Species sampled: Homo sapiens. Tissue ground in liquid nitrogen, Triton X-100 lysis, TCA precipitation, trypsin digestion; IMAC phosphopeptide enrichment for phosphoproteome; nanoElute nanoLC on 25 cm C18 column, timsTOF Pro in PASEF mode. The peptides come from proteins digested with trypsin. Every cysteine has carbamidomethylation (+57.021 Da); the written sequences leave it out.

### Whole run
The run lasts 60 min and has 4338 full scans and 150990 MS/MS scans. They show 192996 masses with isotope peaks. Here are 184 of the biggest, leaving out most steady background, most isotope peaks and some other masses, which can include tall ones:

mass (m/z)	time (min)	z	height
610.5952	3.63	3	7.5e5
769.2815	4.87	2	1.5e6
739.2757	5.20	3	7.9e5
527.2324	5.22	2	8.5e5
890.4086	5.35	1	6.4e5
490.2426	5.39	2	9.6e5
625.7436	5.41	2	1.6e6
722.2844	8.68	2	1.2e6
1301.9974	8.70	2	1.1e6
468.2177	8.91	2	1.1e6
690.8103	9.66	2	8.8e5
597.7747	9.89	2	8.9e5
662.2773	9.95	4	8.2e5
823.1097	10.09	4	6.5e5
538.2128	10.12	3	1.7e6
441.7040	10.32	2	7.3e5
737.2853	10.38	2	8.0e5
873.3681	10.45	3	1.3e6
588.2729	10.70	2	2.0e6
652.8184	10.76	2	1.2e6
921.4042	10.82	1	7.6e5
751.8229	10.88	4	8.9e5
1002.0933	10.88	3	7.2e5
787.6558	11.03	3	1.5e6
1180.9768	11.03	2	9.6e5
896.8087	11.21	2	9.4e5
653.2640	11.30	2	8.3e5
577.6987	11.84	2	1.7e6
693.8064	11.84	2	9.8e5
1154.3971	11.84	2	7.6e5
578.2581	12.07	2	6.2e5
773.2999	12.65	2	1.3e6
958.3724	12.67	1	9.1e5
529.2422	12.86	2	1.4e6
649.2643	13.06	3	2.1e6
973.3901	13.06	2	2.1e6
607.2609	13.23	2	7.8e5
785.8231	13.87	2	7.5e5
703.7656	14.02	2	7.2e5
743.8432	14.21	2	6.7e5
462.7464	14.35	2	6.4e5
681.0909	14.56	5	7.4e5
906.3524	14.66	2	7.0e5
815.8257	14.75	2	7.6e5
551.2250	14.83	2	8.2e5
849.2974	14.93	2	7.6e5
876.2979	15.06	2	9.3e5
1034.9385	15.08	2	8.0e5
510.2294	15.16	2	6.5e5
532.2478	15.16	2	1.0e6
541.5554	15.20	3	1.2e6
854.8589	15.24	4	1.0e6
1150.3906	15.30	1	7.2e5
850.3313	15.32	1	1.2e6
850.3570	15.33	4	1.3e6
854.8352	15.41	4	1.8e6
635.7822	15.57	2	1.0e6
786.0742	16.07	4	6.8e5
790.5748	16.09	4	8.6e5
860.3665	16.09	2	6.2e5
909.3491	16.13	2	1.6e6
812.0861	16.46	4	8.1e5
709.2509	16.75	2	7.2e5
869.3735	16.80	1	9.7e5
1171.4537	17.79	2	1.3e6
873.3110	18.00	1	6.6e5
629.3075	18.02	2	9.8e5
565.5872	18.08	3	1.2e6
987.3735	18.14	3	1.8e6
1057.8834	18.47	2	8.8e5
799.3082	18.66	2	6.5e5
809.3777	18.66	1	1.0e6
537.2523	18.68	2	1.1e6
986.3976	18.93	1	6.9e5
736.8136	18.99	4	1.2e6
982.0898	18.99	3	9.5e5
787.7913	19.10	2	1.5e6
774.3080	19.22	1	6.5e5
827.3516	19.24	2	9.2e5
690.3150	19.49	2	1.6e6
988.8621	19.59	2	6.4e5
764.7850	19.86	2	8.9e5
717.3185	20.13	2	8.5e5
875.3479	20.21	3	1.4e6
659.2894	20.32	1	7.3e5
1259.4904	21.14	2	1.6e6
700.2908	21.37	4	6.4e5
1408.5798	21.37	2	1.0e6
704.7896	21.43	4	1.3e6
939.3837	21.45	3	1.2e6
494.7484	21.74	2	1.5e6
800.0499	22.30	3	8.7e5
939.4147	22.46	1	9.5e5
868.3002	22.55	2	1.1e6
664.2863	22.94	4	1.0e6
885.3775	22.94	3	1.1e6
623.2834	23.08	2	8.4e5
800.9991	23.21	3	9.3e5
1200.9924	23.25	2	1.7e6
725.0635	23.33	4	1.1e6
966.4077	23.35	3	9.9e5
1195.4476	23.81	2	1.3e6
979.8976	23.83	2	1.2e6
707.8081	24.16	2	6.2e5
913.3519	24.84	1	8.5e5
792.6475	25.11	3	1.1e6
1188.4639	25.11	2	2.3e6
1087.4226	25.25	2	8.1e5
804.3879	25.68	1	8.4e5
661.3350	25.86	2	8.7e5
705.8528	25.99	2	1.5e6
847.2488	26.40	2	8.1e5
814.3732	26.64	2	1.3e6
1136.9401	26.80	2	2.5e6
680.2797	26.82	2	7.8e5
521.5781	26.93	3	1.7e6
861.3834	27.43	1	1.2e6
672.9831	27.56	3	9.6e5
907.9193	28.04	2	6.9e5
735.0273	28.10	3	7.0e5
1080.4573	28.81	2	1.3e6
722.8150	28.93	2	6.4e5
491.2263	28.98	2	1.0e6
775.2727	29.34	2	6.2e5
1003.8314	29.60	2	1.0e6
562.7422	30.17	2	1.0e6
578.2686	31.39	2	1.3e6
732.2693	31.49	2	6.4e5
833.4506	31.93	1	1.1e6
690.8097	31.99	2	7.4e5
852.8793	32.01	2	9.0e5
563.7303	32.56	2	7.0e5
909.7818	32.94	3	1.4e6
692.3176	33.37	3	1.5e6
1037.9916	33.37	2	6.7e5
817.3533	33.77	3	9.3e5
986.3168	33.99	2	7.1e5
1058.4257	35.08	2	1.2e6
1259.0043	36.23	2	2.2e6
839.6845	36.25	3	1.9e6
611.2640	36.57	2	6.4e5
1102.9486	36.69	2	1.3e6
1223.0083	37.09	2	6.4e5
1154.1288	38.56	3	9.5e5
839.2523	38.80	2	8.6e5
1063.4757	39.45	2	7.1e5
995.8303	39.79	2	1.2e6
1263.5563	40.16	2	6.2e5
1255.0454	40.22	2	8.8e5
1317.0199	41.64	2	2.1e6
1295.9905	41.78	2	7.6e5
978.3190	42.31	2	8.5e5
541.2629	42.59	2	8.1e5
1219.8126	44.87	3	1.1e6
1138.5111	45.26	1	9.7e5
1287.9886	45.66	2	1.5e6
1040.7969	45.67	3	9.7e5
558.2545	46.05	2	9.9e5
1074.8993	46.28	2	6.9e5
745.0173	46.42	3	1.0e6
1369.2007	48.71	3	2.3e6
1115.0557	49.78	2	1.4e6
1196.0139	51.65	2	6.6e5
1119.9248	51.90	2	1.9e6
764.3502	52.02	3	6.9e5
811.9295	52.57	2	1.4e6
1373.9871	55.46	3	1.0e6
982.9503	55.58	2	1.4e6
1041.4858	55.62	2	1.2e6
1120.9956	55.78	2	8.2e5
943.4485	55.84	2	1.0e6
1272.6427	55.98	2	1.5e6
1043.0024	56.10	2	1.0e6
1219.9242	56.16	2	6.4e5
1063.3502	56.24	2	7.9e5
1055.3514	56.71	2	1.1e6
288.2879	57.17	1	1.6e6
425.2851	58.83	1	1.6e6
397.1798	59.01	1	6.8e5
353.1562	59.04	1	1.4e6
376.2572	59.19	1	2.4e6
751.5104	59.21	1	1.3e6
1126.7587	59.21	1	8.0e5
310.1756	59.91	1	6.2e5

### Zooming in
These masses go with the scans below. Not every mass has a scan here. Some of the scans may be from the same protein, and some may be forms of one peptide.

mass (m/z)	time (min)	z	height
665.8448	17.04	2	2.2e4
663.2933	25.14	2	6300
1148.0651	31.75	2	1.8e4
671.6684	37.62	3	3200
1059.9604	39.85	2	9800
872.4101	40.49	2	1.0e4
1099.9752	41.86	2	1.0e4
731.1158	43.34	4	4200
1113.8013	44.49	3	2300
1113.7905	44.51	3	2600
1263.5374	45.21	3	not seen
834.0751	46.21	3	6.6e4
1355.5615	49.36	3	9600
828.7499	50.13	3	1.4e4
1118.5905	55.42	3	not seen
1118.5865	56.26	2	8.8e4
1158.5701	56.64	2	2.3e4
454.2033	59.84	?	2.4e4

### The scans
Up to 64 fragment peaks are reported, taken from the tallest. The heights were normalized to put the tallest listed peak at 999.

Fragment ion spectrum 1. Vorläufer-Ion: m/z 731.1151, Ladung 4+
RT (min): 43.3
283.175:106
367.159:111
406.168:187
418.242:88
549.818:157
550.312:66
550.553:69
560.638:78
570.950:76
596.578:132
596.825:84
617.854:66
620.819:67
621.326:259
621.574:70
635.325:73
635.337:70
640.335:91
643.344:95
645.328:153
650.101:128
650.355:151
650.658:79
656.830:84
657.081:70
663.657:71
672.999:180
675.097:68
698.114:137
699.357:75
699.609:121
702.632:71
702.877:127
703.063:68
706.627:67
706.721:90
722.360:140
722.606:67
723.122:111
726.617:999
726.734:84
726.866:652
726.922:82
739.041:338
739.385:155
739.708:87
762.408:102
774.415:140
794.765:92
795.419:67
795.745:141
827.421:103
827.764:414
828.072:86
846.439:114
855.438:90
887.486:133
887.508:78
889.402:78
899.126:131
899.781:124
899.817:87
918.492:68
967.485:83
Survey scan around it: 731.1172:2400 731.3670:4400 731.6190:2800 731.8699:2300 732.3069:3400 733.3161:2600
ID: EPAS(ph)GPPAPGKPPHISSHPLLQDLAATR - doubtful, 20%; EPASGPPAPGKPPHISS(ph)HPLLQDLAATR - doubtful, 20%; EPASGPPAPGKPPHIS(ph)SHPLLQDLAATR - doubtful, 15%
Peak labels (top candidate): 418.24 y4, 774.42 y7, 887.49 y8, 617.85 y11++, 899.13 y26+++, 918.49 y17-NH3++, 367.16 b4-H3PO4, 795.42 b17-H3PO4++, 706.63 precursor-H3PO4++++, 726.62 precursor-H2O++++, 726.87 precursor-NH3++++, 283.18 internal-PGK

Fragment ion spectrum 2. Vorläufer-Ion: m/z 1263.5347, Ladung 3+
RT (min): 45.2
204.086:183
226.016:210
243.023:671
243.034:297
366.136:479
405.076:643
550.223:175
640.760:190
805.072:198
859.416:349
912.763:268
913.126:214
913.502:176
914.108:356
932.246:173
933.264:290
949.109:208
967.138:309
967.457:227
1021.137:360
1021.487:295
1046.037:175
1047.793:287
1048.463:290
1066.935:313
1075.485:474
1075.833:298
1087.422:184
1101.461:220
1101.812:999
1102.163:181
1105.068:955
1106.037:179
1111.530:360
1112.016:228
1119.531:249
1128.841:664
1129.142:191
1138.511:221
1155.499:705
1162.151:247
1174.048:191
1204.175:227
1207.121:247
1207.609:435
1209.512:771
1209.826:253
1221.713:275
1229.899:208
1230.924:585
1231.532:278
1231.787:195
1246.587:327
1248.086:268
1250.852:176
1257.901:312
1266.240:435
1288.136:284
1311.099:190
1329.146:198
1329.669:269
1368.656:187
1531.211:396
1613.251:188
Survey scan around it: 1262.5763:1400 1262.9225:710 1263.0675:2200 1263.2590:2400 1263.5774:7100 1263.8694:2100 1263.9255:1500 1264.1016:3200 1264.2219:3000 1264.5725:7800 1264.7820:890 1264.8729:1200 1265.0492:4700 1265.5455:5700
ID: no peptide assigned

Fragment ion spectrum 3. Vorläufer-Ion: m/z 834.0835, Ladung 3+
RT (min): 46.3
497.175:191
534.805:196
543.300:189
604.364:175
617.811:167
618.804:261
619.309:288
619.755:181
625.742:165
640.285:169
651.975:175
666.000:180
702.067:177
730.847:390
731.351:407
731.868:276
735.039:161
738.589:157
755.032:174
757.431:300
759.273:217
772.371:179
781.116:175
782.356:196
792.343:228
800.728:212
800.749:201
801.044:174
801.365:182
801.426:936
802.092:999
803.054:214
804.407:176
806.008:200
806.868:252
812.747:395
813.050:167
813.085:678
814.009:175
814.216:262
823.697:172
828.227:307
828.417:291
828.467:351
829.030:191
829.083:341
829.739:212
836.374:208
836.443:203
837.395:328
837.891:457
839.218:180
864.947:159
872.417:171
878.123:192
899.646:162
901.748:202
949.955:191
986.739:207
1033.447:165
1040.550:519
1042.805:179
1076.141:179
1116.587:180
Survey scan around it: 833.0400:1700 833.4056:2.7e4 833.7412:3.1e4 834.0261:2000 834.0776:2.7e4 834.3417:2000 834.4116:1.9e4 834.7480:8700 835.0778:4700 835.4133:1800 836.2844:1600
ID: M(ox)VIQLRPGRS(ph)PEPDGPAPAFLR - tentative, 60%
Peak labels: 828.47 y8, 1040.55 y10, 872.42 y16++, 757.43 b6, 617.81 b10++, 730.85 b12++, 864.95 b16-H3PO4++, 801.43 precursor-H3PO4+++, 812.75 precursor-CH4SO+++, 828.42 precursor-NH3+++, 731.35 b12++ iso1, 813.09 precursor-CH4SO+++ iso1

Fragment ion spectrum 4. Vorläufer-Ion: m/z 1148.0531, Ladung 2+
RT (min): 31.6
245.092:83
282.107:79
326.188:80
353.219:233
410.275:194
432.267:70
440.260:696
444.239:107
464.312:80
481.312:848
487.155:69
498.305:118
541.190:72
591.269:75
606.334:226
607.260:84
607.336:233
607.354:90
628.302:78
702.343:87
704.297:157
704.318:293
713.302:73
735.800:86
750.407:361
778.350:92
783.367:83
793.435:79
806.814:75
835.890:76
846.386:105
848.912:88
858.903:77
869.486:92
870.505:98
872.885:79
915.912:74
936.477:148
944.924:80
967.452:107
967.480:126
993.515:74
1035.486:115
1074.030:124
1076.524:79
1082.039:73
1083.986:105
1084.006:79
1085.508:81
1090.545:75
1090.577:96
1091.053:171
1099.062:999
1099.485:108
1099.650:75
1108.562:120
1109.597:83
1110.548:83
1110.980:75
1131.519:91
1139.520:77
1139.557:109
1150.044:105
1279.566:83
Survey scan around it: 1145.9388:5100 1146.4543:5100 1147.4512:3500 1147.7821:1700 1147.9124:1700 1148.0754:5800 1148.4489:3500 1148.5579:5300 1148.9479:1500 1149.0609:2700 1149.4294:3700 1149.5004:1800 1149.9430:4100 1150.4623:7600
ID: KPLAAPGDGEGLGQTAQPS(ph)PPAR - fairly confident, 90%
Peak labels: 440.26 y4, 607.26 y5, 704.32 y6, 1035.49 y21++, 1084.01 y22++, 410.28 b4, 481.31 b5, 750.41 b8, 936.48 b10, 606.33 y6-H3PO4, 1099.06 precursor-H3PO4++, 1139.56 precursor-NH3++, 353.22 internal-PLAA

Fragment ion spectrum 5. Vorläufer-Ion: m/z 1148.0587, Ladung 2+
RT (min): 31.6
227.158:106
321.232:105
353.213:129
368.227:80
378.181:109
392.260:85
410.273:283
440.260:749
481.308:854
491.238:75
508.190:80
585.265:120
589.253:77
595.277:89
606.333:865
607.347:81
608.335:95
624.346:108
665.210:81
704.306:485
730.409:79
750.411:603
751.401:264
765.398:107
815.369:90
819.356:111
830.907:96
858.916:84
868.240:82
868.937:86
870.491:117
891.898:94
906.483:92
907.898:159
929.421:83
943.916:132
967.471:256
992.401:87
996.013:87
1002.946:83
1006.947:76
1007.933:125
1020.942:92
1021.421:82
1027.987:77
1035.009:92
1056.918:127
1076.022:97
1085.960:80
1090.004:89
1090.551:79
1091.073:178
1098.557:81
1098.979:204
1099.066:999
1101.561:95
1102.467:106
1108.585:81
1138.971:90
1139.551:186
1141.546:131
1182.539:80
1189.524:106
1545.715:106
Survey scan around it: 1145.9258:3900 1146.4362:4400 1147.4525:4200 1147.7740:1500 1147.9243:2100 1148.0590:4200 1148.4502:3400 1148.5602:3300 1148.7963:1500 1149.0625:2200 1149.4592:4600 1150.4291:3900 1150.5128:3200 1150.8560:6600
The same precursor as scan 4 and at about the same time. Recurring here: scan 4's b4, b5, b8, y4 and y6.
ID: KPLAAPGDGEGLGQTAQPS(ph)PPAR - fairly confident, 90%
Peak labels: 440.26 y4, 704.31 y6, 1189.52 y11, 595.28 y11++, 1545.72 y15, 907.90 y18++, 410.27 b4, 481.31 b5, 750.41 b8, 589.25 y5-H2O, 606.33 y6-H3PO4, 906.48 y9-H3PO4, 858.92 y18-H3PO4++, 1035.01 y22-H3PO4++, 321.23 b3-H2O, 392.26 b4-H2O, 1099.07 precursor-H3PO4++, 1139.55 precursor-NH3++, 353.21 internal-PLAA

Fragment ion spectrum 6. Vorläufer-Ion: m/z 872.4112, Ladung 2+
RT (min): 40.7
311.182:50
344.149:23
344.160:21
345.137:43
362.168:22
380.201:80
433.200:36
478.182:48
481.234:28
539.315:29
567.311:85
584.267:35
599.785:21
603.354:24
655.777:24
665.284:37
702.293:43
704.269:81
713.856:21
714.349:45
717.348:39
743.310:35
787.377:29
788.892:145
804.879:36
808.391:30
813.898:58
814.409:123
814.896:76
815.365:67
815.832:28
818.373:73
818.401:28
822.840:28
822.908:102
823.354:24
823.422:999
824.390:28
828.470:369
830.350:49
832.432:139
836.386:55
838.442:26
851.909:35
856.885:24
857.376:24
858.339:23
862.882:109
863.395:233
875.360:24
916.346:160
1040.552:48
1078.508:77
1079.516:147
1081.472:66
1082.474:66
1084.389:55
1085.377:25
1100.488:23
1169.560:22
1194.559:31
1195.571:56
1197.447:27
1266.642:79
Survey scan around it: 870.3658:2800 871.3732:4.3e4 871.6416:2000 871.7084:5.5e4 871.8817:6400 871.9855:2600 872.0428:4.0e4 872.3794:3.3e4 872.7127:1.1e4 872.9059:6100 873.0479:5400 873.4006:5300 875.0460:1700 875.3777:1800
ID: PGRS(ph)PEPDGPAPAFLR - leaning, 65%
Peak labels: 603.35 y5, 828.47 y8, 1040.55 y10, 1266.64 y12, 311.18 b3, 478.18 b4, 704.27 b6, 916.35 b8, 814.90 y15-H2O++, 815.37 y15-NH3++, 380.20 b4-H3PO4, 818.37 b8-H3PO4, 823.42 precursor-H3PO4++, 863.40 precursor-H2O++

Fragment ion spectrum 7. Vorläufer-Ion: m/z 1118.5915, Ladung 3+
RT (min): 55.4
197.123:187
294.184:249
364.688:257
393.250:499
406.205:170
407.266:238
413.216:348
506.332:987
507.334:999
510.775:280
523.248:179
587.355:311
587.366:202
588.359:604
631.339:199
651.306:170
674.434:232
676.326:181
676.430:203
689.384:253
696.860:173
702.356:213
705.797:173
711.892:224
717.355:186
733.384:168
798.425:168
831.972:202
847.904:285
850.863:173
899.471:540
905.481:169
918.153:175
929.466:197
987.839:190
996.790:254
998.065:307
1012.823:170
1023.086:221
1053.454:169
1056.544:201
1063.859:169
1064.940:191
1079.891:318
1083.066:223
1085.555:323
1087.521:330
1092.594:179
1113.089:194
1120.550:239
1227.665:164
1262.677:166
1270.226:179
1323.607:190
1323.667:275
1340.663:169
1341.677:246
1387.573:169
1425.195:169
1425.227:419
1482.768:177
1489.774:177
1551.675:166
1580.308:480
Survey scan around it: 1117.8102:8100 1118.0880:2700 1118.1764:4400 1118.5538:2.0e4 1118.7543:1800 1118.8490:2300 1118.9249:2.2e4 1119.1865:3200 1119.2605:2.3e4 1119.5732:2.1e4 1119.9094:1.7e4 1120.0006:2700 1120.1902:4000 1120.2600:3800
ID: VPPVLPAPLTPHGTSPVGPPT(ph)PPPAPTDPQLTK - tentative, 40%; VPPVLPAPLTPHGTS(ph)PVGPPTPPPAPTDPQLTK - doubtful, 30%; VPPVLPAPLT(ph)PHGTSPVGPPTPPPAPTDPQLTK - doubtful, 15%
Peak labels (top candidate): 899.47 y8, 631.34 y12++, 1340.66 y26++, 294.18 b3, 393.25 b4, 506.33 b5, 674.43 b7, 798.43 y16-H3PO4++, 998.07 b21-H3PO4++, 1227.67 b26-H3PO4++, 407.27 internal-PPVL

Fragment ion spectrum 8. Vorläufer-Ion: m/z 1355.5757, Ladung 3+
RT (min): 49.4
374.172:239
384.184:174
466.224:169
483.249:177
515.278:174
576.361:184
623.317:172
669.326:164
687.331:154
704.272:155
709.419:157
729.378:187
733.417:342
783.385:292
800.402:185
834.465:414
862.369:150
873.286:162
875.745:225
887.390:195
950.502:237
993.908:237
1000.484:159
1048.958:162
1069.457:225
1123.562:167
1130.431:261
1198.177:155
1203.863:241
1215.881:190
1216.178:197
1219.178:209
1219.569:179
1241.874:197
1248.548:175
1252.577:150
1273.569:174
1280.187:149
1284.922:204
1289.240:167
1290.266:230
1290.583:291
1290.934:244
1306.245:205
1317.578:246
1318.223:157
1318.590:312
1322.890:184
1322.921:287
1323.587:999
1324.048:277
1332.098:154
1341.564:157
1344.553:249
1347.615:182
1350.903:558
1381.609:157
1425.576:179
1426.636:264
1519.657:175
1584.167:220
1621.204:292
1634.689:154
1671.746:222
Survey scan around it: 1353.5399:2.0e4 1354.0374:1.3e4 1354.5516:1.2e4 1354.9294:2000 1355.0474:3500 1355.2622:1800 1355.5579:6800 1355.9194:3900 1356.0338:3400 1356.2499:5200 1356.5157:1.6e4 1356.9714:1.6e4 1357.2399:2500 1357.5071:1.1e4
ID: LLSNSVDAECEGGSTPRPPEDALS(ph)GDS(ph)DVDTASTVSLR - doubtful, 30%; LLSNSVDAECEGGST(ph)PRPPEDALSGDS(ph)DVDTASTVSLR - doubtful, 20%; LLSNSVDAECEGGS(ph)TPRPPEDALSGDS(ph)DVDTASTVSLR - doubtful, 15%; LLSNSVDAECEGGST(ph)PRPPEDALS(ph)GDSDVDTASTVSLR - doubtful, 10%
Peak labels (top candidate): 733.42 y7, 834.47 y8, 1323.59 y24++, 1280.19 y36+++, 515.28 b5, 729.38 b7, 800.40 b8, 887.39 b17++, 1347.62 y13-H3PO4, 1048.96 y20-H3PO4++, 1519.66 y29-H3PO4++, 1584.17 y30-H3PO4++, 783.39 b8-NH3, 1322.92 precursor-H3PO4+++

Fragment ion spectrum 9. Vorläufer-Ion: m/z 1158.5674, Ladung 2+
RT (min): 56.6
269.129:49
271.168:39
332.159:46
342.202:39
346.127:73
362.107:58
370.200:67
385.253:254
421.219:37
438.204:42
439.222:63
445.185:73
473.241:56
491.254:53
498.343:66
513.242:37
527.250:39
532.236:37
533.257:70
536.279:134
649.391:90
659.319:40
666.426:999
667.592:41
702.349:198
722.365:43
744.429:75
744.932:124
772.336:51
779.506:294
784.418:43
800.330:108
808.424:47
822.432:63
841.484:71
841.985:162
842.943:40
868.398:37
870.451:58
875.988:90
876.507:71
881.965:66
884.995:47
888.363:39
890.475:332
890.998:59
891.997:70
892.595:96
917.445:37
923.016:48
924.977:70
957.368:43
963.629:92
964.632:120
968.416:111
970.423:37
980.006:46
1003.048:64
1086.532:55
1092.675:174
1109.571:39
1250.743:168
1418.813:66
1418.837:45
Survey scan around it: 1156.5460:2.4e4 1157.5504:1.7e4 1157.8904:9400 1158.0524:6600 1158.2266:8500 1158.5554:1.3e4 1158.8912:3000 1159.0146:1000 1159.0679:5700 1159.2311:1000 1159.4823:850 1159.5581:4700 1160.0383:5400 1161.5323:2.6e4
ID: VAAQS(ph)PPS(ph)PASAEALLPALPLR - confident, 99%
Peak labels: 385.25 y3, 498.34 y4, 666.43 y6, 779.51 y7, 892.60 y8, 963.63 y9, 1092.68 y10, 1250.74 y12, 1418.84 y14, 890.48 y17++, 649.39 y6-NH3, 744.43 y15-H3PO4++, 784.42 y15-H2O++, 841.48 y17-H3PO4++, 881.97 y17-NH3++, 924.98 y18-H3PO4++, 439.22 b5-H3PO4, 536.28 b6-H3PO4, 800.33 b8-H3PO4, 968.42 b10-H3PO4, 1109.57 precursor-H3PO4++, 362.11 internal-S(ph)PP, 744.93 y15-H3PO4++ iso1

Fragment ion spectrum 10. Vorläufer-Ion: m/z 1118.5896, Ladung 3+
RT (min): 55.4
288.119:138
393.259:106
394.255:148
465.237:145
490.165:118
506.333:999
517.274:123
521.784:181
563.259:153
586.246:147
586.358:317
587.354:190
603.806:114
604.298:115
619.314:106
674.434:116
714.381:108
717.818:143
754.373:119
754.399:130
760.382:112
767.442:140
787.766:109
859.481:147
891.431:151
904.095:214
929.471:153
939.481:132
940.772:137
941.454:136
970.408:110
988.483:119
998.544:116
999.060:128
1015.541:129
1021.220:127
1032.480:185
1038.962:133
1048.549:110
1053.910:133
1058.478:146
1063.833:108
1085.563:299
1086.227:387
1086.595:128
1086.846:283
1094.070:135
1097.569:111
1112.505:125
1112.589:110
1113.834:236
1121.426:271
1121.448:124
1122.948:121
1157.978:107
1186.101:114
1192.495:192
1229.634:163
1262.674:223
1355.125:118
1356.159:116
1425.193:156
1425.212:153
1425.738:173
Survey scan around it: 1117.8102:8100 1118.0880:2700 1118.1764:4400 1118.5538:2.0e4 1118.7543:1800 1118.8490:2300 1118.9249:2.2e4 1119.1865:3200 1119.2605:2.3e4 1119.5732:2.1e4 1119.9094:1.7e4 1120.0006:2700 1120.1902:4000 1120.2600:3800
ID: VPPVLPAPLTPHGTSPVGPPT(ph)PPPAPTDPQLTK - doubtful, 25%; VPPVLPAPLTPHGTSPVGPPTPPPAPT(ph)DPQLTK - doubtful, 20%; VPPVLPAPLTPHGTS(ph)PVGPPTPPPAPTDPQLTK - doubtful, 10%; VPPVLPAPLT(ph)PHGTSPVGPPTPPPAPTDPQLTK - doubtful, 5%
Peak labels (top candidate): 586.36 y5, 1085.56 y32+++, 506.33 b5, 674.43 b7, 859.48 b18++, 1112.59 precursor-H2O+++

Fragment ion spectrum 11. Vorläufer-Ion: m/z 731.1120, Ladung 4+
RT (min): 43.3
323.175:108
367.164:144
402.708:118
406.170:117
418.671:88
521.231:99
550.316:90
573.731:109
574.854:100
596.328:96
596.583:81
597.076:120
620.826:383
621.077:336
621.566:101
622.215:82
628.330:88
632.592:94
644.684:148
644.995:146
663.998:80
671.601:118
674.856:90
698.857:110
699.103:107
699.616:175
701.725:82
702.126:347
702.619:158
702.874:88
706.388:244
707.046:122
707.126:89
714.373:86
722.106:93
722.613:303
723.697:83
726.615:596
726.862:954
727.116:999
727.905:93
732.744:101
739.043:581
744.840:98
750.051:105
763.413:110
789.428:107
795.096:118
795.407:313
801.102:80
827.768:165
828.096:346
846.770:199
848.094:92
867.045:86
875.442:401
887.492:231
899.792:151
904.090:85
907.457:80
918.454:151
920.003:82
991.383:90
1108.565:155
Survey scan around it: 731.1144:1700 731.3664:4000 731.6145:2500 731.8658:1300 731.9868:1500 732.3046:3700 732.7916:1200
ID: EPASGPPAPGKPPHISS(ph)HPLLQDLAATR - tentative, 45%; EPASGPPAPGKPPHIS(ph)SHPLLQDLAATR - doubtful, 35%; EPAS(ph)GPPAPGKPPHISSHPLLQDLAATR - doubtful, 5%
Peak labels (top candidate): 887.49 y8, 918.45 y16++, 645.00 y17+++, 739.04 y20+++, 795.10 y22+++, 875.44 y25+++, 698.86 y27++++, 628.33 y6-H2O, 367.16 b4-H2O, 521.23 b6-H2O, 795.41 b17-H3PO4++, 726.62 precursor-H2O++++, 726.86 precursor-NH3++++, 699.10 y27++++ iso1, 727.12 precursor-NH3++++ iso1

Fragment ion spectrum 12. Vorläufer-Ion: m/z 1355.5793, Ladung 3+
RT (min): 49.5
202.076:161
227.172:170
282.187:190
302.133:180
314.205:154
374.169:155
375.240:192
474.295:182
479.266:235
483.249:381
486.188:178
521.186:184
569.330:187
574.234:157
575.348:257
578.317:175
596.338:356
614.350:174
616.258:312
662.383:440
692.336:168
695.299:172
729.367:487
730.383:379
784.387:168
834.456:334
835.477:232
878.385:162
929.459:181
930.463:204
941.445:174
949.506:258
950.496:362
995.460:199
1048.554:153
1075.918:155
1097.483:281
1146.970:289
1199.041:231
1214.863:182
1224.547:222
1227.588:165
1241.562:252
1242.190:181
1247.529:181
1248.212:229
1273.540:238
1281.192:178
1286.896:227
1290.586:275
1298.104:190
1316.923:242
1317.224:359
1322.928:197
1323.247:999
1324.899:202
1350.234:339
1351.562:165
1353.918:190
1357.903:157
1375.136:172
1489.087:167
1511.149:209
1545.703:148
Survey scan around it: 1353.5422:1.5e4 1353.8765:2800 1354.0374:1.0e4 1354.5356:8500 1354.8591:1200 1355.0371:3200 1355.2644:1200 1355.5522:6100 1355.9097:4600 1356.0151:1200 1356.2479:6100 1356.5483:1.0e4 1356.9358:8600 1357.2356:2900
ID: LLSNSVDAECEGGST(ph)PRPPEDALSGDS(ph)DVDTASTVSLR - doubtful, 15%; LLSNSVDAECEGGST(ph)PRPPEDALS(ph)GDSDVDTASTVSLR - doubtful, 15%; LLSNSVDAECEGGS(ph)TPRPPEDALSGDS(ph)DVDTASTVSLR - doubtful, 15%; LLSNSVDAECEGGS(ph)TPRPPEDALS(ph)GDSDVDTASTVSLR - doubtful, 15%
Peak labels (top candidate): 375.24 y3, 474.30 y4, 575.35 y5, 662.38 y6, 834.46 y8, 949.51 y9, 1048.55 y10, 227.17 b2, 314.21 b3, 614.35 b6, 729.37 b7, 929.46 b9, 1224.55 y23-NH3++, 1375.14 y27-H3PO4++, 596.34 b6-H2O, 878.39 b17-H3PO4++, 1097.48 b21-H3PO4++, 1273.54 b24-NH3++, 1322.93 precursor-H3PO4+++, 302.13 internal-SVD, 692.34 internal-PRPPED, 930.46 b9 iso1

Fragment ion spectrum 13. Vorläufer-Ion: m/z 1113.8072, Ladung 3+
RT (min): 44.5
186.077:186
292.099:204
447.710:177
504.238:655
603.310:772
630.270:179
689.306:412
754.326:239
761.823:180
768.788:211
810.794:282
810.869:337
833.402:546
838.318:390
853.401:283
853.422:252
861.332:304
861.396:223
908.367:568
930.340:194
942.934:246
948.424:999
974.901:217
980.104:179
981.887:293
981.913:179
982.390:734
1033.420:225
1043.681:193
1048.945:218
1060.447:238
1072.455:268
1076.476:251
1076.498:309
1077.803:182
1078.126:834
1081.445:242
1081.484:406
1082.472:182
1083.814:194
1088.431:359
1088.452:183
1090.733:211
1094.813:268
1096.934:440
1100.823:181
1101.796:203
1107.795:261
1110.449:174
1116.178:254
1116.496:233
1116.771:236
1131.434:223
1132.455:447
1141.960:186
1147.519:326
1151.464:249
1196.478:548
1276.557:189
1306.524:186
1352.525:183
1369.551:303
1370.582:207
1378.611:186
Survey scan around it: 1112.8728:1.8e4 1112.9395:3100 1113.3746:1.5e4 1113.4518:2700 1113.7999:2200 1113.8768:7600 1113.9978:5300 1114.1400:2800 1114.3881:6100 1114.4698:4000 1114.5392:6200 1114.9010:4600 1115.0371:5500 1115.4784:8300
ID: KQEEDDSLSDAGTY(ph)TIETEAQDTEVEEAR - leaning, 65%; KQEEDDS(ph)LSDAGTYTIETEAQDTEVEEAR - doubtful, 10%; KQEEDDSLS(ph)DAGTYTIETEAQDTEVEEAR - doubtful, 5%
Peak labels (top candidate): 504.24 y4, 603.31 y5, 833.40 y7, 948.42 y8, 1076.48 y9, 1147.52 y10, 1276.56 y11, 689.31 y12++, 982.39 y16++, 630.27 b5, 981.89 b17++, 1096.93 b19++, 1132.46 b20++, 1196.48 b21++, 1088.45 y19-NH3++, 908.37 b16-H2O++, 1088.43 b19-NH3++, 1107.80 precursor-H2O+++

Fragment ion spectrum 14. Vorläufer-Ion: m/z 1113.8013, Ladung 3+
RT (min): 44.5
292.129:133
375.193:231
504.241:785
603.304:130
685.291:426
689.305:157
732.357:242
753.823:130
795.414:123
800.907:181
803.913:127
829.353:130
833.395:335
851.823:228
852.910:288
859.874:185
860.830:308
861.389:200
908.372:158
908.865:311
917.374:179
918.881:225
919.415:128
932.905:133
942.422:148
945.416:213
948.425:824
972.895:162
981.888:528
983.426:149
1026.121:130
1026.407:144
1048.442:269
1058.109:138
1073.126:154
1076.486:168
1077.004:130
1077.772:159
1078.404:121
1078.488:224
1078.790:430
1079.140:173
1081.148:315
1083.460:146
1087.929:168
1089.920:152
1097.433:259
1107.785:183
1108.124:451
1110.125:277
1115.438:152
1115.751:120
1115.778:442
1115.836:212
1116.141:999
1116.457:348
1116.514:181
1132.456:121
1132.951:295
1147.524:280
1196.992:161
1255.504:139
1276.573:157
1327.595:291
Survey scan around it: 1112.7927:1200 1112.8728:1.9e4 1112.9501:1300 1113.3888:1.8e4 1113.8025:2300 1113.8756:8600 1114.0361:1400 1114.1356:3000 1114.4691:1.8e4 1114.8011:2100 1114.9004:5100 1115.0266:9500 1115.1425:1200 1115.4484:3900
ID: KQEEDDSLS(ph)DAGTYTIETEAQDTEVEEAR - tentative, 45%; KQEEDDSLSDAGTY(ph)TIETEAQDTEVEEAR - doubtful, 20%; KQEEDDSLSDAGTYT(ph)IETEAQDTEVEEAR - doubtful, 10%; KQEEDDSLSDAGT(ph)YTIETEAQDTEVEEAR - doubtful, 10%
Peak labels (top candidate): 375.19 y3, 504.24 y4, 603.30 y5, 732.36 y6, 833.40 y7, 948.43 y8, 1076.49 y9, 1147.52 y10, 1276.57 y11, 689.31 y12++, 753.82 y13++, 942.42 y16++, 945.42 b8, 860.83 b15++, 917.37 b16++, 981.89 b17++, 1132.46 b20++, 851.82 b15-H2O++, 908.37 b16-H2O++, 908.87 b16-NH3++, 932.91 b17-H3PO4++, 972.90 b17-H2O++, 983.43 b18-H3PO4++, 1087.93 b19-H2O++, 1083.46 b20-H3PO4++, 1081.15 precursor-H3PO4+++, 1107.79 precursor-H2O+++, 1108.12 precursor-NH3+++, 1132.95 b20++ iso1

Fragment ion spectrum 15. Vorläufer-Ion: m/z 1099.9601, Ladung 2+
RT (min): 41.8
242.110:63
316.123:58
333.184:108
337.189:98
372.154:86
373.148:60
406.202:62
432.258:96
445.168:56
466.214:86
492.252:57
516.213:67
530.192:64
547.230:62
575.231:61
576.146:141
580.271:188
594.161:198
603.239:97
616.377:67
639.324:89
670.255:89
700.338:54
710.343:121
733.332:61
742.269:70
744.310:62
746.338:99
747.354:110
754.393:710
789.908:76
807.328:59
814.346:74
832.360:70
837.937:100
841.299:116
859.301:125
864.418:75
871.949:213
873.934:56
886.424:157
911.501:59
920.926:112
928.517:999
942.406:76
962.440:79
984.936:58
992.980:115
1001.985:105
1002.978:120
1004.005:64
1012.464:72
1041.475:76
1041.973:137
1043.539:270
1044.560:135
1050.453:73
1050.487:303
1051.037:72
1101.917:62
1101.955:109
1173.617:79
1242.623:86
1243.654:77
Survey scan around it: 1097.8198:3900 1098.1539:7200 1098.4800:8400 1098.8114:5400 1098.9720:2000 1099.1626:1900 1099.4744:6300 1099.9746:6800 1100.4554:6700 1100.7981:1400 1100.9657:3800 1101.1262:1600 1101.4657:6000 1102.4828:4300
ID: EMS(ph)PS(ph)PPAAQDPGGTALVSAR - fairly confident, 90%
Peak labels: 333.18 y3, 432.26 y4, 616.38 y6, 928.52 y10, 1043.54 y11, 1242.62 y13, 754.39 y16++, 886.42 y18++, 911.50 y10-NH3, 920.93 y19-H3PO4++, 594.16 b5-H3PO4, 859.30 b8-H3PO4, 580.27 internal-PPAAQD

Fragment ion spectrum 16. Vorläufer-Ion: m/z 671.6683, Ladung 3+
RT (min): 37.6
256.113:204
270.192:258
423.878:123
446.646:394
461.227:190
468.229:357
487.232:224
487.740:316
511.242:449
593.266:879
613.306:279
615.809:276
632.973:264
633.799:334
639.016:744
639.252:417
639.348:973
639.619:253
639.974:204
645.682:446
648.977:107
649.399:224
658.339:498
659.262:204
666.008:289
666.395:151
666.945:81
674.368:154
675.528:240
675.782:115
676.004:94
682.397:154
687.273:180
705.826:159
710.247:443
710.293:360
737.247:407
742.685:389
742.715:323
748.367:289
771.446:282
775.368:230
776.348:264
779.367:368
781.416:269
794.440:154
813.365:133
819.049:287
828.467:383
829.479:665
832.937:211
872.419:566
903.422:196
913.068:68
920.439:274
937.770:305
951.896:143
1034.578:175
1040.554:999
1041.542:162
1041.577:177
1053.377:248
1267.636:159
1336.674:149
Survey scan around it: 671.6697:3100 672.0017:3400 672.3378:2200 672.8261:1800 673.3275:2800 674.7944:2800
ID: LRPGRS(ph)PEPDGPAPAFLR - leaning, 80%
Peak labels: 771.45 y7, 828.47 y8, 1040.55 y10, 872.42 y16++, 270.19 b2, 487.23 b8++, 593.27 b10++, 705.83 b13++, 639.02 precursor-H3PO4+++, 666.01 precursor-NH3+++, 639.35 precursor-H3PO4+++ iso1

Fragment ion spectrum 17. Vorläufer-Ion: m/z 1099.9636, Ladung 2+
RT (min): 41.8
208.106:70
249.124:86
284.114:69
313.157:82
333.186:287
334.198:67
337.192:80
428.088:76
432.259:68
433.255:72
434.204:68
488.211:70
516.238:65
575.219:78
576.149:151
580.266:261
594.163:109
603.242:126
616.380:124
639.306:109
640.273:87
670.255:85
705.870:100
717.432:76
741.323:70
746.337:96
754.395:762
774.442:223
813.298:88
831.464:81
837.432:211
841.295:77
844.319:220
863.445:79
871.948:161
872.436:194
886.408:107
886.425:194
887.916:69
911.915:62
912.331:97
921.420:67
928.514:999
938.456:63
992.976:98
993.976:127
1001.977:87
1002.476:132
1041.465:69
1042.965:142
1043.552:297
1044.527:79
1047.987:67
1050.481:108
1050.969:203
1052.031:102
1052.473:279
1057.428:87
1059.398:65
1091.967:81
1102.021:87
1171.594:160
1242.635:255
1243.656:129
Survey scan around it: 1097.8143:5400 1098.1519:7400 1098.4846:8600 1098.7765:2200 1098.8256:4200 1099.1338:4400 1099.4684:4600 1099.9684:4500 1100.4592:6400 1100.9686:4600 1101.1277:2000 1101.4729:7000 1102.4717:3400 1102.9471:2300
The same precursor as scan 15 and at about the same time. Shared peaks include that scan's y3, y4, y6, y10, y11, y13, y16++ and y18++.
ID: EMS(ph)PS(ph)PPAAQDPGGTALVSAR - confident, 99%
Peak labels: 333.19 y3, 432.26 y4, 616.38 y6, 717.43 y7, 774.44 y8, 831.46 y9, 928.51 y10, 1043.55 y11, 1171.59 y12, 1242.64 y13, 705.87 y15++, 754.40 y16++, 886.43 y18++, 428.09 b3, 837.43 y18-H3PO4++, 594.16 b5-H3PO4, 1050.97 precursor-H3PO4++

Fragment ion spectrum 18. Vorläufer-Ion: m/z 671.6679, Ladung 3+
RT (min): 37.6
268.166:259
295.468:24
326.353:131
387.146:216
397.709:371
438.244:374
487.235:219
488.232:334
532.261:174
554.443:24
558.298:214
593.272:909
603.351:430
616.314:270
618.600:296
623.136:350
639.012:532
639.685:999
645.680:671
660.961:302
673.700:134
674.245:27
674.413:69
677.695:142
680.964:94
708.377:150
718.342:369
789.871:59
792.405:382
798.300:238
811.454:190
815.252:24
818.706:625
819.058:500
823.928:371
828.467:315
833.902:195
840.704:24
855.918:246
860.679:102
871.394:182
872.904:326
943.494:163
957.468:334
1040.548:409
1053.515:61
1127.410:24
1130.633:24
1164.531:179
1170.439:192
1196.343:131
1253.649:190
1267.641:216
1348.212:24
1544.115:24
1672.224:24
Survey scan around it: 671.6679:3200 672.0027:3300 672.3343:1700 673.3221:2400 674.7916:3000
ID: LRPGRS(ph)PEPDGPAPAFLR - fairly confident, 90%
Peak labels: 828.47 y8, 943.49 y9, 1040.55 y10, 487.24 b8++, 593.27 b10++, 789.87 b15++, 438.24 b8-H3PO4++, 639.01 precursor-H3PO4+++

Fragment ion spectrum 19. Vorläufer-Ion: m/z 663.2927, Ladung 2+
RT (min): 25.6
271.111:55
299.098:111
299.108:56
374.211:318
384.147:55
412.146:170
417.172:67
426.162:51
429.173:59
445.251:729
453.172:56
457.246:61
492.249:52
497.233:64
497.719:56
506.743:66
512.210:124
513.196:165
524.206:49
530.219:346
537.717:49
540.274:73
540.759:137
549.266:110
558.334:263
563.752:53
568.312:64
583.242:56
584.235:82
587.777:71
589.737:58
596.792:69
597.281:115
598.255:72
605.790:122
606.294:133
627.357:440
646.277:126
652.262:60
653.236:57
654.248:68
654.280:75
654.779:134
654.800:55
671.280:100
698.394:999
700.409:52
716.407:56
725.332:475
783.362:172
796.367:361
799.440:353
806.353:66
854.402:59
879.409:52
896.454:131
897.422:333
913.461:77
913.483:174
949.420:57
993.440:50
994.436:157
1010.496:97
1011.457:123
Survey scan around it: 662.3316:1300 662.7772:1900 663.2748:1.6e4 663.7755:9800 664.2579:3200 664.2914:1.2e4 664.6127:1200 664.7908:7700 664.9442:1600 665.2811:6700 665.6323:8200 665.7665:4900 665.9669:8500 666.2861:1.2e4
ID: (ac)-ASNNTAS(ph)IAQAR - confident, 99%
Peak labels: 374.21 y3, 445.25 y4, 558.33 y5, 725.33 y6, 796.37 y7, 897.42 y8, 1011.46 y9, 429.17 b4, 530.22 b5, 627.36 y6-H3PO4, 698.39 y7-H3PO4, 799.44 y8-H3PO4, 879.41 y8-H2O, 913.48 y9-H3PO4, 993.44 y9-H2O, 994.44 y9-NH3, 457.25 y9-H3PO4++, 497.23 y9-H2O++, 497.72 y9-NH3++, 598.26 y11-NH3++, 412.15 b4-NH3, 512.21 b5-H2O, 513.20 b5-NH3, 583.24 b6-H2O, 584.24 b6-NH3, 783.36 b8-H3PO4, 854.40 b9-H3PO4, 654.78 precursor-NH3++, 417.17 internal-SNNT, 453.17 internal-TAS(ph)I

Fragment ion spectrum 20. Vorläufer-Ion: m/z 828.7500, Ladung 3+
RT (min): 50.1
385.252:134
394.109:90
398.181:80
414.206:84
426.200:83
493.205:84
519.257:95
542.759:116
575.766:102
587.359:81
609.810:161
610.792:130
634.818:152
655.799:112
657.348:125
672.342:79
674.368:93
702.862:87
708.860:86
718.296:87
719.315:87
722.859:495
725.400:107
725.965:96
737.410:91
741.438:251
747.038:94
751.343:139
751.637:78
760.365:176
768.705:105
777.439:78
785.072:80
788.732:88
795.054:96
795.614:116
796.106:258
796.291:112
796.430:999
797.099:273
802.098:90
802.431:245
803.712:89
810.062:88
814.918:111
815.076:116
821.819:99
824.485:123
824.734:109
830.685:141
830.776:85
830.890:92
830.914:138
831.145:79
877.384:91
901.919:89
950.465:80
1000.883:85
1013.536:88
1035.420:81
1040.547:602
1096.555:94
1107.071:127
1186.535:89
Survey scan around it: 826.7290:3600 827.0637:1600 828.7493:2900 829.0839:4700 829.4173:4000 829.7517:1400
ID: MVIQLRPGRS(ph)PEPDGPAPAFLR - tentative, 60%
Peak labels: 1040.55 y10, 950.47 y17++, 785.07 y21+++, 741.44 b6, 609.81 b10++, 722.86 b12++

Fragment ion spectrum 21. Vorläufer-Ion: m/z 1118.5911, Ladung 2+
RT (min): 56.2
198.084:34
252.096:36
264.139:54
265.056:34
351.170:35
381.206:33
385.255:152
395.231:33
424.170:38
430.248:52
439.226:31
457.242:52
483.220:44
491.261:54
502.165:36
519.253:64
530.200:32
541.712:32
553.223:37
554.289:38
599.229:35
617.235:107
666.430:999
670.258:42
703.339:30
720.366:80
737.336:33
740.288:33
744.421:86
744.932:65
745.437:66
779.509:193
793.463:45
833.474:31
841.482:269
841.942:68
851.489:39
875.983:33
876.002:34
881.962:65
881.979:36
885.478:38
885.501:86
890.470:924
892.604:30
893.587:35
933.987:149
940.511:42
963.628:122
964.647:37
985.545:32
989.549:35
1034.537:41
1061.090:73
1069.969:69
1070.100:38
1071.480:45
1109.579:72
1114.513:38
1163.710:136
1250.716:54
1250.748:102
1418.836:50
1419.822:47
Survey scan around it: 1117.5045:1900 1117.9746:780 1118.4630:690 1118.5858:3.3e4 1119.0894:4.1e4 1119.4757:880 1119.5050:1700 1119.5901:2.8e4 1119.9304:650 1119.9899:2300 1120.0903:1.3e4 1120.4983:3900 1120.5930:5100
Compared with scan 9, the neutral mass is about 79.95 Da lighter. Recurring here: scan 9's y3, y6, y7, y8, y9, y12, y14 and y17++.
ID: VAAQSPPS(ph)PASAEALLPALPLR - confident, 99%
Peak labels: 385.26 y3, 666.43 y6, 779.51 y7, 892.60 y8, 963.63 y9, 1163.71 y11, 1250.75 y12, 1418.84 y14, 841.94 y16++, 890.47 y17++, 933.99 y18++, 457.24 b5, 554.29 b6, 744.42 y15-H3PO4++, 841.48 y17-H3PO4++, 881.96 y17-NH3++, 439.23 b5-H2O, 720.37 b8-H3PO4, 1109.58 precursor-H2O++, 265.06 internal-PS(ph), 530.20 internal-PPS(ph)PA, 617.24 internal-PPS(ph)PAS

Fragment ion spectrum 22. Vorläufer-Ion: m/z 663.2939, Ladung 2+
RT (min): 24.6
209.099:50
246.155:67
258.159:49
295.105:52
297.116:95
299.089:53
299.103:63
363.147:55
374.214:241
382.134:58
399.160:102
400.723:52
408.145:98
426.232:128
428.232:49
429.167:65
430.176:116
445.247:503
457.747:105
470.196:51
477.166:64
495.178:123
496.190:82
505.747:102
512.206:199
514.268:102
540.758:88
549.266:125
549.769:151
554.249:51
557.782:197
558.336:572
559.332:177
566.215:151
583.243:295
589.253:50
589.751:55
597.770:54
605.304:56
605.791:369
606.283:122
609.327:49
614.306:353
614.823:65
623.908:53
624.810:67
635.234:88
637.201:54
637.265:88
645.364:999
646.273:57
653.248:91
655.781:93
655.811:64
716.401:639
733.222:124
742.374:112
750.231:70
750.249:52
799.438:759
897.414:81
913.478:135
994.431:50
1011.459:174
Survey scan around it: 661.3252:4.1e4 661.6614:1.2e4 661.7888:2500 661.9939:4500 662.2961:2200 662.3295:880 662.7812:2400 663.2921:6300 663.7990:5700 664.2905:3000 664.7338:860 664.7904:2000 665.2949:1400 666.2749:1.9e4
The same precursor as scan 19. A modification may sit on another residue here, which would move the fragments between the two sites. The peaks in common include that scan's b4, y3, y4, y5, y8 and y9.
ID: (ac)-ASNNT(ph)ASIAQAR - confident, 99%
Peak labels: 246.16 y2, 374.21 y3, 445.25 y4, 558.34 y5, 645.36 y6, 716.40 y7, 897.41 y8, 1011.46 y9, 429.17 b4, 799.44 y8-H3PO4, 913.48 y9-H3PO4, 994.43 y9-NH3, 514.27 y10-H3PO4++, 554.25 y10-H2O++, 557.78 y11-H3PO4++, 597.77 y11-H2O++, 297.12 b3-H2O, 512.21 b5-H3PO4, 583.24 b6-H3PO4, 750.25 b7-H2O, 614.31 precursor-H3PO4++

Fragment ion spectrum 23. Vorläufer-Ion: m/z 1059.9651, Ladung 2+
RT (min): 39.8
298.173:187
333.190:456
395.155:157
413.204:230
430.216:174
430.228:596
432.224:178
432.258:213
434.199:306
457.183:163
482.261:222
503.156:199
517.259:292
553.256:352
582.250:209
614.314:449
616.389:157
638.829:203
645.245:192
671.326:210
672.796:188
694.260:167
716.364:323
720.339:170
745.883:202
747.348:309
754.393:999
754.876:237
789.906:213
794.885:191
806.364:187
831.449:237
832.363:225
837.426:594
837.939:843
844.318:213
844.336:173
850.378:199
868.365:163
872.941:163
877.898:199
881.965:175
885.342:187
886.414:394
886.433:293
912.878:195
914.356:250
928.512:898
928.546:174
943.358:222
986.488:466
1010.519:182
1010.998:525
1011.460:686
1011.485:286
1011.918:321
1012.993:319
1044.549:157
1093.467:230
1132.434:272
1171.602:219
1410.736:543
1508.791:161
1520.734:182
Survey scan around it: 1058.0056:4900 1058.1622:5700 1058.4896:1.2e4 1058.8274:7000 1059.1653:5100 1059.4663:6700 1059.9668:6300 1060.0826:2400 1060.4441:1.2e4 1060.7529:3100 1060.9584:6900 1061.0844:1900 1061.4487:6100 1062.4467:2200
Against scan 15, the neutral mass is about 79.99 Da lighter. Shared peaks include scan 15's y3, y4, y6, y10, y16++ and y18++.
ID: EMSPS(ph)PPAAQDPGGTALVSAR - fairly confident, 85%; EMS(ph)PSPPAAQDPGGTALVSAR - doubtful, 5%
Peak labels (top candidate): 333.19 y3, 432.26 y4, 616.39 y6, 928.51 y10, 1171.60 y12, 1410.74 y15, 754.39 y16++, 886.41 y18++, 745.88 y16-NH3++, 837.43 y18-H3PO4++, 877.90 y18-NH3++, 850.38 b9-H3PO4, 1093.47 b11-H3PO4, 1011.00 precursor-H3PO4++

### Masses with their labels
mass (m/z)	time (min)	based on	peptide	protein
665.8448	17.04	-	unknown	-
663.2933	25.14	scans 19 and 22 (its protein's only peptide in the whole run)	(ac)-ASNNTAS(ph)IAQAR	GNG2 (rests on one peptide)
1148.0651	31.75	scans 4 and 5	KPLAAPGDGEGLGQTAQPS(ph)PPAR	CEP170B
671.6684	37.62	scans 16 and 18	LRPGRS(ph)PEPDGPAPAFLR	CEP170B
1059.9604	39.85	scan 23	EMSPS(ph)PPAAQDPGGTALVSAR (site uncertain)	CEP170B
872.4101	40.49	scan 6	PGRS(ph)PEPDGPAPAFLR (uncertain)	CEP170B, if the peptide is right
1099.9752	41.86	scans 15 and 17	EMS(ph)PS(ph)PPAAQDPGGTALVSAR	CEP170B
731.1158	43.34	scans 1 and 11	EPASGPPAPGKPPHISS(ph)HPLLQDLAATR (site uncertain)	CEP170B
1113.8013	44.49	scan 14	KQEEDDSLS(ph)DAGTYTIETEAQDTEVEEAR (site uncertain)	CEP170B
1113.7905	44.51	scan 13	KQEEDDSLSDAGTY(ph)TIETEAQDTEVEEAR (site uncertain)	CEP170B
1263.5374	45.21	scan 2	unknown	-
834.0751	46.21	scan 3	M(ox)VIQLRPGRS(ph)PEPDGPAPAFLR (uncertain)	CEP170B, if the peptide is right
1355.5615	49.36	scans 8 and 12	LLSNSVDAECEGGSTPRPPEDALS(ph)GDS(ph)DVDTASTVSLR (only a guess)	CEP170B, if the peptide is right
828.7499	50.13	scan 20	MVIQLRPGRS(ph)PEPDGPAPAFLR (uncertain)	CEP170B, if the peptide is right
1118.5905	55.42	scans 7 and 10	VPPVLPAPLTPHGTSPVGPPT(ph)PPPAPTDPQLTK (site uncertain)	CEP170B
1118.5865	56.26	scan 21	VAAQSPPS(ph)PASAEALLPALPLR	CEP170B
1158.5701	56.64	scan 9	VAAQS(ph)PPS(ph)PASAEALLPALPLR	CEP170B
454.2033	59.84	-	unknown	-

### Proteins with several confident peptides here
- Scans 4, 5, 7, 9, 11, 13, 14, 15, 17, 18, 21 and 23: 7 peptides of Centrosomal protein of 170 kDa protein B (CEP170B, Q9Y4F5). These scans cover residues 522-554, 557-585, 811-833, 848-865, 872-899, 984-1004 and 1541-1562 of its 1589 residues. Scans 1, 3, 6, 8, 10, 12, 16 and 20 may belong here too.